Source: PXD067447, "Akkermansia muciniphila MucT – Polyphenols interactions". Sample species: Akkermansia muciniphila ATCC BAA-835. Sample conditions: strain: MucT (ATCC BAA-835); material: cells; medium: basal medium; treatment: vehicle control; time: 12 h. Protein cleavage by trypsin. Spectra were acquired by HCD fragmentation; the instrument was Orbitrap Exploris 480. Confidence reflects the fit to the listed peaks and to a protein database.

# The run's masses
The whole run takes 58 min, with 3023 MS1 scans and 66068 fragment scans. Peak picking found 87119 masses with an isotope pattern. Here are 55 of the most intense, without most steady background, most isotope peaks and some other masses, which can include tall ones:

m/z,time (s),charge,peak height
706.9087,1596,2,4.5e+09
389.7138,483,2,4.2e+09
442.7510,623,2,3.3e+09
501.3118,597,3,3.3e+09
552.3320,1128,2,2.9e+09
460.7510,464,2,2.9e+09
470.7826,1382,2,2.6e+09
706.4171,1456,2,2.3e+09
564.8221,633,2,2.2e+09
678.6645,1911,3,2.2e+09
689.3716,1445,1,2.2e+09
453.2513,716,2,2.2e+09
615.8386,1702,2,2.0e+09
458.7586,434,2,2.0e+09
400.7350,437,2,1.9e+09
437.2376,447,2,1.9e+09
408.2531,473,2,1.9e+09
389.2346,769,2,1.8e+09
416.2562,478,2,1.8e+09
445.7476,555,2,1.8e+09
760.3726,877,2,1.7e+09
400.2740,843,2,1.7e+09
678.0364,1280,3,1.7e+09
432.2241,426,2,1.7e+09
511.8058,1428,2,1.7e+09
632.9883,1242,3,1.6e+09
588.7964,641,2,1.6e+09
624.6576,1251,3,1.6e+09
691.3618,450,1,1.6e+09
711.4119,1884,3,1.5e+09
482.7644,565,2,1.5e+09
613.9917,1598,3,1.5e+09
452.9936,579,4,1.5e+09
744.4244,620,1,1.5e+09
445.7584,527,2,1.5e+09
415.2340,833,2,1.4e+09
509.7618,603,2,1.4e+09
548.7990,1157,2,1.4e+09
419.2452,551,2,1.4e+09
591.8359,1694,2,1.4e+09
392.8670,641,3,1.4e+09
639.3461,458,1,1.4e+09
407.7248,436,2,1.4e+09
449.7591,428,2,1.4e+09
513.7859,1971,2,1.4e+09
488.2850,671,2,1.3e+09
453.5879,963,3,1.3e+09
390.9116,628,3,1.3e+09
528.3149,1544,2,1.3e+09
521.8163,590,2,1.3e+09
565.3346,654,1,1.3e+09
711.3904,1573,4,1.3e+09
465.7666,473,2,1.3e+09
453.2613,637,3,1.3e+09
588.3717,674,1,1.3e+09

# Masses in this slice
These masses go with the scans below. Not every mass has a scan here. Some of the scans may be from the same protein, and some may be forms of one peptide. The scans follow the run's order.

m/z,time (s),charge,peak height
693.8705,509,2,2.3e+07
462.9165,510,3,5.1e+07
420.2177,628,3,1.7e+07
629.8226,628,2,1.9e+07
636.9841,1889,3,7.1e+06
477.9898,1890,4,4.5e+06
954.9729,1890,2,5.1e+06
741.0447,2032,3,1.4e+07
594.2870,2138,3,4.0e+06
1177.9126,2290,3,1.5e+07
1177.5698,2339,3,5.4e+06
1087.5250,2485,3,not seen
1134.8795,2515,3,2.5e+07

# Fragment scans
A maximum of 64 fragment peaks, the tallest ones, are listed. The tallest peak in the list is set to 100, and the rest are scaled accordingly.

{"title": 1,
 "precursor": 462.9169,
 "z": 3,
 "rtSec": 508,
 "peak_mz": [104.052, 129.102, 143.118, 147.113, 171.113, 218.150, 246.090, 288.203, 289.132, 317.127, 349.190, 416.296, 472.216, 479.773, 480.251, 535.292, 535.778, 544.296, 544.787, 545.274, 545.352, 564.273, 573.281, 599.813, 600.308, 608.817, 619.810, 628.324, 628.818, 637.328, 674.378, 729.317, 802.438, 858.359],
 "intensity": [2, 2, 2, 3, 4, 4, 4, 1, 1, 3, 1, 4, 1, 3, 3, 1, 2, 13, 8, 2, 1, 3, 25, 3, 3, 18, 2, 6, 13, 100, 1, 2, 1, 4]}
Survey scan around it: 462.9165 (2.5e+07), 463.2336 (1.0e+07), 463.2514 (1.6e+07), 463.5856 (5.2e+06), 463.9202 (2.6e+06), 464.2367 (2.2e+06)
Best candidate: LGEERQEELRK (99%)
Peak labels: 147.11 (y1+), 416.30 (y3+), 674.38 (y5+), 802.44 (y6+), 479.77 (y7++), 544.30 (y8++), 608.82 (y9++), 637.33 (y10++), 171.11 (b2+), 129.10 (y1-H2O+), 535.29 (y8-H2O++), 535.78 (y8-NH3++), 599.81 (y9-H2O++), 600.31 (y9-NH3++), 628.32 (y10-H2O++), 628.82 (y10-NH3++), 143.12 (a2+), 472.22 (internal GEER)

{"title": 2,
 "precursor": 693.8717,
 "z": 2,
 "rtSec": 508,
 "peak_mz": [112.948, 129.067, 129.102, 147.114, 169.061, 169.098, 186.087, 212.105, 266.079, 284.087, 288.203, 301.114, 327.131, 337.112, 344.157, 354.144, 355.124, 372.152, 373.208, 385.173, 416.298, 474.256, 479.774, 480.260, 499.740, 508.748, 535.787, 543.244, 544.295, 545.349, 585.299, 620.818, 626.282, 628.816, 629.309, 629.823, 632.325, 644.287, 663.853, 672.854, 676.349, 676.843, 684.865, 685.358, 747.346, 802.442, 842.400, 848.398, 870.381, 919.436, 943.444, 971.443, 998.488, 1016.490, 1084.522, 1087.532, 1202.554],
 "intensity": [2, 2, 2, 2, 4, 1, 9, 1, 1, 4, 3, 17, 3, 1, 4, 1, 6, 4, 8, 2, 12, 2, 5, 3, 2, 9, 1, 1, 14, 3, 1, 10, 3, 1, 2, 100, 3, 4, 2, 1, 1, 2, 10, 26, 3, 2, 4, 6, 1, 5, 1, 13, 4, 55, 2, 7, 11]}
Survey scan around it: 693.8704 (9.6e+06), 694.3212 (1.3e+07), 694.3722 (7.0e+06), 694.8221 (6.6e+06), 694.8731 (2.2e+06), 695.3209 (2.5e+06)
Same neutral mass as scan 1, in a different charge state and at about the same time. The peaks in common include scan 1's y1+, y3+, y6+, y7++ and y8++.
Best candidate: LGEERQEELRK (99%)
Peak labels: 147.11 (y1+), 416.30 (y3+), 802.44 (y6+), 479.77 (y7++), 544.30 (y8++), 585.30 (b5+), 842.40 (b7+), 971.44 (b8+), 1084.52 (b9+), 620.82 (b10++), 129.10 (y1-H2O+), 535.79 (y8-NH3++), 628.82 (y10-NH3++), 943.44 (a8+), 684.87 (parent-H2O++), 685.36 (parent-NH3++)
Looks chimeric with: GQDAPATDSATPEK/2 at m/z 694.32, with 186.09 (b2+), 301.11 (b3+), 372.15 (b4+), 373.21 (y3+), 474.26 (y4+), 632.33 (y6+), 848.40 (y8+), 919.44 (y9+), 1016.49 (y10+), 1087.53 (y11+), 1202.55 (y12+)

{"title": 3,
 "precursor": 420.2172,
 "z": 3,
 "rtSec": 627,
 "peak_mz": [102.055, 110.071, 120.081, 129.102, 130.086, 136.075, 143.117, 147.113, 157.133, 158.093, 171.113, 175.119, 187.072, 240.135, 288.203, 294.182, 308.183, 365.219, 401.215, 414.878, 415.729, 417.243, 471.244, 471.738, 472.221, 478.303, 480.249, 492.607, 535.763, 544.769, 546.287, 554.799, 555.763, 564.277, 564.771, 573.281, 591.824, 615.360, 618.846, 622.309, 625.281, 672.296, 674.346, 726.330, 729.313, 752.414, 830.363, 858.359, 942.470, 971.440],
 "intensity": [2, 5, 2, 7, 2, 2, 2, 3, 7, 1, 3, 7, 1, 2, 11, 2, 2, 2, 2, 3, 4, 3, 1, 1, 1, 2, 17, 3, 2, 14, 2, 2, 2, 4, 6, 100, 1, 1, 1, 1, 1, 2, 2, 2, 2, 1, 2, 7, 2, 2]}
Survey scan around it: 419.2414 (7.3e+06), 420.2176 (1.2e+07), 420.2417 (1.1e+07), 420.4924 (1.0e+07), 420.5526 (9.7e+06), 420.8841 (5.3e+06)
Relative to scan 2, the neutral mass is about 128.10 Da lighter. The peaks in common include that scan's b8+. Shifted by that mass, divided by the ion's charge: that scan's y3+ to 288.20 (y2+ here), y6+ to 674.35 (y5+ here), y7++ to 415.73 (y6++ here), y8++ to 480.25 (y7++ here).
Best candidate: LGEERQEELR (99%)
Peak labels: 175.12 (y1+), 288.20 (y2+), 417.24 (y3+), 546.29 (y4+), 674.35 (y5+), 415.73 (y6++), 480.25 (y7++), 544.77 (y8++), 573.28 (y9++), 171.11 (b2+), 971.44 (b8+), 158.09 (y1-NH3+), 942.47 (y7-NH3+), 471.24 (y7-H2O++), 471.74 (y7-NH3++), 535.76 (y8-H2O++), 564.28 (y9-H2O++), 564.77 (y9-NH3++), 143.12 (a2+), 187.07 (internal GE), 102.06 (immonium E)
Looks chimeric with: AIEKKGEGIHHIAFK/4 at m/z 420.24, with 147.11 (y1+), 294.18 (y2+), 365.22 (y3+), 478.30 (y4+), 615.36 (y5+), 752.41 (y6+)

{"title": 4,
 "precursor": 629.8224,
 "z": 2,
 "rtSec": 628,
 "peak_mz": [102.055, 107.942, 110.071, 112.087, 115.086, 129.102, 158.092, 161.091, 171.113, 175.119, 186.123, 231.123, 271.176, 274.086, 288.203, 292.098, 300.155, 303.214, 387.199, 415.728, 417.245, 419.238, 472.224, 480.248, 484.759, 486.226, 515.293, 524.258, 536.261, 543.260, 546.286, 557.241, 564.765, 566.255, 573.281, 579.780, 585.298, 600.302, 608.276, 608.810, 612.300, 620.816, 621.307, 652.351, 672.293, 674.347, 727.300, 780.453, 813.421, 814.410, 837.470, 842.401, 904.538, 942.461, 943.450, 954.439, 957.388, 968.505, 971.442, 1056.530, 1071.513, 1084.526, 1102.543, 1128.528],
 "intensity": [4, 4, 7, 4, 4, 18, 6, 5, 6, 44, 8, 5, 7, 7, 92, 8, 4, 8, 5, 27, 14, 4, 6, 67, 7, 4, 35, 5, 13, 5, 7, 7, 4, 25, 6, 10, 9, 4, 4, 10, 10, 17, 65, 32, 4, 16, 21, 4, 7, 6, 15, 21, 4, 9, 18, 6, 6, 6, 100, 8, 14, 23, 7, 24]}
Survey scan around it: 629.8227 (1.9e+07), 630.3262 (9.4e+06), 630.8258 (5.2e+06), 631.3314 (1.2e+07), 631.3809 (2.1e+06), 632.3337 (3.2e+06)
The same neutral mass as scan 3, at another charge and at about the same time. The peaks in common include that scan's y1+, y2+, y3+, y4+, y5+, y6++, y7++ and y9++.
Best candidate: LGEERQEELR (99%)
Peak labels: 175.12 (y1+), 288.20 (y2+), 417.25 (y3+), 546.29 (y4+), 674.35 (y5+), 415.73 (y6++), 480.25 (y7++), 573.28 (y9++), 171.11 (b2+), 300.16 (b3+), 585.30 (b5+), 842.40 (b7+), 971.44 (b8+), 486.23 (b8++), 1084.53 (b9+), 158.09 (y1-NH3+), 271.18 (y2-NH3+), 813.42 (y6-NH3+), 942.46 (y7-NH3+), 1071.51 (y8-NH3+), 536.26 (y8-NH3++), 1128.53 (y9-NH3+), 564.77 (y9-NH3++), 814.41 (a7+), 943.45 (a8+), 1056.53 (a9+), 620.82 (parent-H2O++), 621.31 (parent-NH3++), 102.06 (immonium E), 112.09 (immonium R-NH3)

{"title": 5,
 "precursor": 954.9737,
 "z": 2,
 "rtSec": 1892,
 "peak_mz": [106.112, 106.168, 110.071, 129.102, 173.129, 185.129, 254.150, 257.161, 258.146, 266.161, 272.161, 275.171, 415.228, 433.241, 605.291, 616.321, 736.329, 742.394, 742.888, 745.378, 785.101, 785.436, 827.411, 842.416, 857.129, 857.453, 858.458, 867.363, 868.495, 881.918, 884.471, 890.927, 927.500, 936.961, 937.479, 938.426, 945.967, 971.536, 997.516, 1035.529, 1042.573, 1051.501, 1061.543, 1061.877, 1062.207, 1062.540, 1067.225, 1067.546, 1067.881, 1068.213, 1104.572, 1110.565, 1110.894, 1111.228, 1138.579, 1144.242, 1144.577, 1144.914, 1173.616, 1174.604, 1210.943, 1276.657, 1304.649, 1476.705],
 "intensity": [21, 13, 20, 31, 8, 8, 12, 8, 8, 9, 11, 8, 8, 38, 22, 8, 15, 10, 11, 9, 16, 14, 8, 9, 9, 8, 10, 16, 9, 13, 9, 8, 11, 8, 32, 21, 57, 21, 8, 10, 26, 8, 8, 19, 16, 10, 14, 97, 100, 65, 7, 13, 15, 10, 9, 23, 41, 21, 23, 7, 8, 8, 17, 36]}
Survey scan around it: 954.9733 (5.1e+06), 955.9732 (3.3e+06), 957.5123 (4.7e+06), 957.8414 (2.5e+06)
Best candidate: KARMEELLAMMGDGTQK (99%)
Peak labels: 275.17 (y2+), 433.24 (y4+), 605.29 (y6+), 736.33 (y7+), 867.36 (y8+), 1051.50 (y10+), 890.93 (y16++), 616.32 (b5+), 745.38 (b6+), 858.46 (b7+), 971.54 (b8+), 1042.57 (b9+), 1173.62 (b10+), 1304.65 (b11+), 1476.71 (b13+), 881.92 (b16++), 129.10 (y1-H2O+), 257.16 (y2-H2O+), 258.15 (y2-NH3+), 415.23 (y4-H2O+), 1276.66 (a11+), 945.97 (parent-H2O++)

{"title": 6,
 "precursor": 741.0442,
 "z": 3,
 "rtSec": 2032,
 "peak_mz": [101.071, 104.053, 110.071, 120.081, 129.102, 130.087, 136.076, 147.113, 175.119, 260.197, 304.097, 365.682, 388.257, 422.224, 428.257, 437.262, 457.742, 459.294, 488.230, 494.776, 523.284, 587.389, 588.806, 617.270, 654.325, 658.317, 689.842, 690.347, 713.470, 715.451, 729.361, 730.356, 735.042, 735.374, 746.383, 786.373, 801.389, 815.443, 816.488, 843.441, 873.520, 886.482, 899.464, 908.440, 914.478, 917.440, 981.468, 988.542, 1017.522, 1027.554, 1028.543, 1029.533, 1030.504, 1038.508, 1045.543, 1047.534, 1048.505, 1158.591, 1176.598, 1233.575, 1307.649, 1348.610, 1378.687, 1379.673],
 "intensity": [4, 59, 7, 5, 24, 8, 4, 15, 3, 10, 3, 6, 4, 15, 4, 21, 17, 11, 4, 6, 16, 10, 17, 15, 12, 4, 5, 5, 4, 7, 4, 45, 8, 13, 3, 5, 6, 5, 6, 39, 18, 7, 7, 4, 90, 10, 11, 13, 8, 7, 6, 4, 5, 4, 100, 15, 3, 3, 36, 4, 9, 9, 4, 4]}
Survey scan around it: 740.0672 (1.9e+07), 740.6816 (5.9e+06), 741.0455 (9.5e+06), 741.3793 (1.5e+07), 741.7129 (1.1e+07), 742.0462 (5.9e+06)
Best candidate: ARMEELLAMMGDGTQKAQLK (99%)
Peak labels: 147.11 (y1+), 260.20 (y2+), 388.26 (y3+), 459.29 (y4+), 587.39 (y5+), 715.45 (y6+), 816.49 (y7+), 873.52 (y8+), 437.26 (y8++), 988.54 (y9+), 494.78 (y9++), 523.28 (y10++), 1176.60 (y11+), 588.81 (y11++), 1307.65 (y12+), 654.33 (y12++), 1378.69 (y13+), 689.84 (y13++), 746.38 (y14++), 488.23 (b4+), 617.27 (b5+), 730.36 (b6+), 365.68 (b6++), 843.44 (b7+), 422.22 (b7++), 914.48 (b8+), 457.74 (b8++), 1233.58 (b11+), 1348.61 (b12+), 917.44 (b17++), 981.47 (b18++), 129.10 (y1-H2O+), 130.09 (y1-NH3+), 428.26 (y8-H2O++), 1027.55 (y10-H2O+), 1028.54 (y10-NH3+), 1158.59 (y11-H2O+), 908.44 (b17-H2O++), 815.44 (a7+), 886.48 (a8+), 735.04 (parent-H2O+++), 735.37 (parent-NH3+++), 304.10 (internal MGD), 101.07 (immonium Q), 104.05 (immonium M), 690.35 (y13++ 13C)

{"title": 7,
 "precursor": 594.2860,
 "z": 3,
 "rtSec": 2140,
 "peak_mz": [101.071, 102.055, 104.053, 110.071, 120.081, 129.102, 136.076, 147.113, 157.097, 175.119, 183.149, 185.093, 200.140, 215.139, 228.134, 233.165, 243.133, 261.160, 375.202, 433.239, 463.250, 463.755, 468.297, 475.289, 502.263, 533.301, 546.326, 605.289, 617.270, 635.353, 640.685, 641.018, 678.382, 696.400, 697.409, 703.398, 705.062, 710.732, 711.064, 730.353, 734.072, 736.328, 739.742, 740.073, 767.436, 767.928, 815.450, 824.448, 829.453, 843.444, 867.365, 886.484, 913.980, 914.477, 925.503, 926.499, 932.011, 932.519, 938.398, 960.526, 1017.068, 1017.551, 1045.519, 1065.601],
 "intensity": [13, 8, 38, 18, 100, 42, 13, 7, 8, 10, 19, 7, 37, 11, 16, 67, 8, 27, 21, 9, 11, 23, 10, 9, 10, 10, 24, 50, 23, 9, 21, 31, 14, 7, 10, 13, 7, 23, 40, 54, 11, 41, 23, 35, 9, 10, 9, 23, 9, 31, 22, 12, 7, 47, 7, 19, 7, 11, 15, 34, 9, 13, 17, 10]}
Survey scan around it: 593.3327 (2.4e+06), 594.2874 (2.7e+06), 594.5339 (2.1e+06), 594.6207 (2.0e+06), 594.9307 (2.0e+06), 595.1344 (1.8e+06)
Against scan 5, the neutral mass is about 128.10 Da lighter. The peaks in common include scan 5's y4+, y6+, y7+ and y8+. Shifted by that mass: scan 5's b6+ to 617.27 (b5+ here), b7+ to 730.35 (b6+ here), b8+ to 843.44 (b7+ here), b9+ to 914.48 (b8+ here), b10+ to 1045.52 (b9+ here).
Best candidate: ARMEELLAMMGDGTQK (99%)
Peak labels: 147.11 (y1+), 433.24 (y4+), 605.29 (y6+), 736.33 (y7+), 867.37 (y8+), 938.40 (y9+), 617.27 (b5+), 730.35 (b6+), 843.44 (b7+), 914.48 (b8+), 1045.52 (b9+), 129.10 (y1-H2O+), 886.48 (a8+), 101.07 (immonium Q), 102.06 (immonium E), 104.05 (immonium M)

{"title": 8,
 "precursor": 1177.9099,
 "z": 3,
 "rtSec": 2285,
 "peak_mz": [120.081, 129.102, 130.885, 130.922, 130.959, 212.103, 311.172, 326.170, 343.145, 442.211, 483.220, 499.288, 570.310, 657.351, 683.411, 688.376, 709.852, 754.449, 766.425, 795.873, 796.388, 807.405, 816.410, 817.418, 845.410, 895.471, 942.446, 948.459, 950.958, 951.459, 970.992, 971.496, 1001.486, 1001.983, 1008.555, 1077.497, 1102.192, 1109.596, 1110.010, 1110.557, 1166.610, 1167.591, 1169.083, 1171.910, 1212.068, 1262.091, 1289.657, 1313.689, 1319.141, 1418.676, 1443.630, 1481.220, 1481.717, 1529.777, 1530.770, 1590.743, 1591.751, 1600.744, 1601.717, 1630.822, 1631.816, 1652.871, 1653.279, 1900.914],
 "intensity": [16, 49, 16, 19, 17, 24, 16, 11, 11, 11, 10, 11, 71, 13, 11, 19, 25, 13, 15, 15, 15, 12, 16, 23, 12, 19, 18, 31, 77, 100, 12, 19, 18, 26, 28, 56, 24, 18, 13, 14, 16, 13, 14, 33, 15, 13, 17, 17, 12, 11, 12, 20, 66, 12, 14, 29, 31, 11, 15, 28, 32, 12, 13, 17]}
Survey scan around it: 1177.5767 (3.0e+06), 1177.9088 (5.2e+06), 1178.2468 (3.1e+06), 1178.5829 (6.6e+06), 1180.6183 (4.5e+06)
Best candidate: KVGPGMPVEITGFSETPNVGDELVEMENERAAK as its M+1 isotope (70%) / KVGPGMPVEITGFSETPN[+0.9840]VGDELVEMENERAAK (10%) / other (20%)
Peak labels (best match): 688.38 (y6+), 817.42 (y7+), 948.46 (y8+), 1077.50 (y9+), 1289.66 (y11+), 1418.68 (y12+), 709.85 (y12++), 1590.74 (y14+), 795.87 (y14++), 845.41 (y15++), 1900.91 (y17+), 950.96 (y17++), 1001.49 (y18++), 1262.09 (y23++), 1481.22 (y27++), 570.31 (b6+), 766.43 (b8+), 895.47 (b9+), 1008.56 (b10+), 1109.60 (b11+), 1166.61 (b12+), 1313.69 (b13+), 657.35 (b13++), 1529.78 (b15+), 1630.82 (b16+), 970.99 (b19++), 129.10 (y1-H2O+), 942.45 (y17-NH3++), 807.41 (b16-NH3++), 1169.08 (b23-H2O++), 1171.91 (parent-NH3+++), 212.10 (internal PN), 311.17 (internal PNV), 326.17 (internal PVE), 343.15 (internal GPGM), 483.22 (internal PNVGD), 120.08 (immonium F), 951.46 (y17++ 13C), 971.50 (b19++ 13C), 1001.98 (y18++ 13C), 1481.72 (y27++ 13C), 1530.77 (b15+ 13C), 1591.75 (y14+ 13C), 1631.82 (b16+ 13C)

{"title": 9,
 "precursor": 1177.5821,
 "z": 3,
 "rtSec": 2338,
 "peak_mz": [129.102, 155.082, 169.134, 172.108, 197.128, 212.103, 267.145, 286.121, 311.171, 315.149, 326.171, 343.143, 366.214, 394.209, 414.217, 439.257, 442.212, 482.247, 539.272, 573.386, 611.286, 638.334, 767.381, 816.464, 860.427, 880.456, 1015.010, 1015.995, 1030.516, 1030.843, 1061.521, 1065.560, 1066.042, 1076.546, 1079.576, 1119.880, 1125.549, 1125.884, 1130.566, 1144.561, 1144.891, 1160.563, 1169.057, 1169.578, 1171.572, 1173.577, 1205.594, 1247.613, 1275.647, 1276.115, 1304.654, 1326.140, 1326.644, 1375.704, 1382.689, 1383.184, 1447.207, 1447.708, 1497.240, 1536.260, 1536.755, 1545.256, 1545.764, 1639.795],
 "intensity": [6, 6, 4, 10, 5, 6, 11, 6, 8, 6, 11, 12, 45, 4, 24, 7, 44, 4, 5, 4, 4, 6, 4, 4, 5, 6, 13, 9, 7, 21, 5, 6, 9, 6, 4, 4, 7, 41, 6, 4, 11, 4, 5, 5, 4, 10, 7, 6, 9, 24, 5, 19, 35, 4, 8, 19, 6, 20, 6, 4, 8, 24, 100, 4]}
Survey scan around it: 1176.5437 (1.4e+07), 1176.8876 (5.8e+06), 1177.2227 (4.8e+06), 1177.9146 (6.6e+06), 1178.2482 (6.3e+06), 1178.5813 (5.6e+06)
Best candidate: VGPGMPVEITGFSETPNVGDELVEMENERAAKK (90%)
Peak labels: 573.39 (y5+), 816.46 (y7+), 1076.55 (y9+), 1205.59 (y10+), 1304.65 (y11+), 1015.01 (y18++), 1173.58 (y21++), 1326.14 (y24++), 1382.69 (y25++), 1447.21 (y26++), 1545.26 (y28++), 1125.55 (y31+++), 1144.56 (y32+++), 311.17 (b4+), 442.21 (b5+), 539.27 (b6+), 638.33 (b7+), 767.38 (b8+), 880.46 (b9+), 1536.26 (y28-H2O++), 1536.76 (y28-NH3++), 129.10 (a2+), 414.22 (a5+), 1171.57 (parent-H2O+++), 212.10 (internal GPG), 286.12 (internal PGM), 326.17 (internal PVE), 343.14 (internal GPGM), 439.26 (internal PVEI), 482.25 (internal PGMPV), 611.29 (internal PGMPVE), 1144.89 (y32+++ 13C), 1326.64 (y24++ 13C), 1383.18 (y25++ 13C), 1447.71 (y26++ 13C)

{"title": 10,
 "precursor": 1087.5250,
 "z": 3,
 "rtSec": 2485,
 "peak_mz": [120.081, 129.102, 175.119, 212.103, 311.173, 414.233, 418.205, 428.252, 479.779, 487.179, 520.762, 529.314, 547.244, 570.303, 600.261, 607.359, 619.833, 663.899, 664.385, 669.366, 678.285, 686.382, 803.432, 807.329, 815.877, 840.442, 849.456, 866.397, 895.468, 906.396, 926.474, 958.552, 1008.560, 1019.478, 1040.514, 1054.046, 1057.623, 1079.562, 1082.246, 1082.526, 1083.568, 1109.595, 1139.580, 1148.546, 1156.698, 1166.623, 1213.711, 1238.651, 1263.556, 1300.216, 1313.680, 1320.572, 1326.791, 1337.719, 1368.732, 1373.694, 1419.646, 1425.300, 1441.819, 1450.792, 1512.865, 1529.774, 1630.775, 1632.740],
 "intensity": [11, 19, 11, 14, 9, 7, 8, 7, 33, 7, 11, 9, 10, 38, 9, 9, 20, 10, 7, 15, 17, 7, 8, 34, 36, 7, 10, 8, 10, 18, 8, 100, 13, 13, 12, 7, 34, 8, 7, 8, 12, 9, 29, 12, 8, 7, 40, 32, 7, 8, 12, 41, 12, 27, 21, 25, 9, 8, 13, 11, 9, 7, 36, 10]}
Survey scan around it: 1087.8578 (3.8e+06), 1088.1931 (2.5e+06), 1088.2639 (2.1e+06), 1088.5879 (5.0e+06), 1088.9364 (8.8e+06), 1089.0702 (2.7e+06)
Best candidate: KVGPGMPVEITGFSETPNVGDELVEMENER (99%)
Peak labels: 175.12 (y1+), 418.21 (y3+), 547.24 (y4+), 678.29 (y5+), 807.33 (y6+), 906.40 (y7+), 1019.48 (y8+), 1148.55 (y9+), 1263.56 (y10+), 1320.57 (y11+), 1419.65 (y12+), 815.88 (y14++), 866.40 (y15++), 570.30 (b6+), 895.47 (b9+), 1008.56 (b10+), 1109.60 (b11+), 1166.62 (b12+), 1313.68 (b13+), 1529.77 (b15+), 1630.78 (parent++), 212.10 (internal GPG), 311.17 (internal PNV), 120.08 (immonium F)

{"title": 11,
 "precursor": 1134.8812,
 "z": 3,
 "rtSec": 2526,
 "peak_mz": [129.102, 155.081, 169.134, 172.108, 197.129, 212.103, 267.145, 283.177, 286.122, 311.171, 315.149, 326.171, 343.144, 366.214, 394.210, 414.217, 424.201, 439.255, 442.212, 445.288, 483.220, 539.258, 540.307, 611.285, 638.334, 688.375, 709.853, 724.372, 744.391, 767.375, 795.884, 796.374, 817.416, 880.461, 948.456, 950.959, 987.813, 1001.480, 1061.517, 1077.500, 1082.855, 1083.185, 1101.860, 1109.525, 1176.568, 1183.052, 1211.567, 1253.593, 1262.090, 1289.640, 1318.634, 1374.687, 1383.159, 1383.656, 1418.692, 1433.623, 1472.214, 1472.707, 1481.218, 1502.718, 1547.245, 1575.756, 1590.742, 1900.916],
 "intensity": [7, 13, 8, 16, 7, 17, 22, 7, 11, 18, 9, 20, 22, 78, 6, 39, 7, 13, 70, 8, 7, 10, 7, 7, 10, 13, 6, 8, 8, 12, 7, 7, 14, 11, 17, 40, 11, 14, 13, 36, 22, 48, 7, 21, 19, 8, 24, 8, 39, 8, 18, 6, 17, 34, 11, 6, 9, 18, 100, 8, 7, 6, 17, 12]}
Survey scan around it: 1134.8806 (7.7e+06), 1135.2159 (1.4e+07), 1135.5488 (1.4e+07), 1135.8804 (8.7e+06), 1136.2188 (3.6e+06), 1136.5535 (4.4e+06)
Relative to scan 9, this peptide measures about 128.10 Da lighter. The peaks in common include scan 9's b4+, b5+, b7+, b8+ and b9+. Shifted by that mass: scan 9's y5+ to 445.29 (y4+ here), y7+ to 688.38 (y6+ here), y9+ to 948.46 (y8+ here), y10+ to 1077.50 (y9+ here), y11+ to 1176.57 (y10+ here).
Best candidate: VGPGMPVEITGFSETPNVGDELVEMENERAAK (99%)
Peak labels: 445.29 (y4+), 688.38 (y6+), 817.42 (y7+), 948.46 (y8+), 1077.50 (y9+), 1176.57 (y10+), 1289.64 (y11+), 1418.69 (y12+), 709.85 (y12++), 1590.74 (y14+), 1900.92 (y17+), 950.96 (y17++), 1001.48 (y18++), 1109.53 (y20++), 1183.05 (y21++), 1211.57 (y22++), 1262.09 (y23++), 1318.63 (y24++), 1383.16 (y25++), 1481.22 (y27++), 1082.86 (y30+++), 1101.86 (y31+++), 311.17 (b4+), 442.21 (b5+), 638.33 (b7+), 767.38 (b8+), 880.46 (b9+), 1502.72 (b15+), 1472.21 (y27-H2O++), 1472.71 (y27-NH3++), 424.20 (b5-H2O+), 1383.66 (b14-H2O+), 129.10 (a2+), 283.18 (a4+), 414.22 (a5+), 155.08 (internal GP), 169.13 (internal PV-CO), 197.13 (internal PV), 212.10 (internal PN), 286.12 (internal PGM), 326.17 (internal PVE), 343.14 (internal GPGM), 439.26 (internal PVEI), 483.22 (internal PNVGD), 540.31 (internal PVEIT), 611.29 (internal PGMPVE), 1083.19 (y30+++ 13C)

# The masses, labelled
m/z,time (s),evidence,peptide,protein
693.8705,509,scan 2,LGEERQEELRK,infB
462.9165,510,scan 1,LGEERQEELRK,infB
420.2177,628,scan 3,LGEERQEELR,infB
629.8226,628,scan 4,LGEERQEELR,infB
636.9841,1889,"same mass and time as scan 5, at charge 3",KARMEELLAMMGDGTQK,infB
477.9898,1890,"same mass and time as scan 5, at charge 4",KARMEELLAMMGDGTQK,infB
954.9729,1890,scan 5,KARMEELLAMMGDGTQK,infB
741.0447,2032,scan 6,ARMEELLAMMGDGTQKAQLK,infB
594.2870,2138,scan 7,ARMEELLAMMGDGTQK,infB
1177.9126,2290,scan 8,KVGPGMPVEITGFSETPNVGDELVEMENERAAK as its M+1 isotope (uncertain),"infB, if the peptide is right"
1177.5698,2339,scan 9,VGPGMPVEITGFSETPNVGDELVEMENERAAKK,infB
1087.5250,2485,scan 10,KVGPGMPVEITGFSETPNVGDELVEMENER,infB
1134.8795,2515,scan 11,VGPGMPVEITGFSETPNVGDELVEMENERAAK,infB

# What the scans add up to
- Scans 1, 2, 3, 4, 5, 6, 7, 9, 10 and 11: 8 peptides of Translation initiation factor IF-2 (infB, B2UQQ3). These scans cover residues 413-457 and 465-485 of its 683 residues. Scan 8 may belong here too.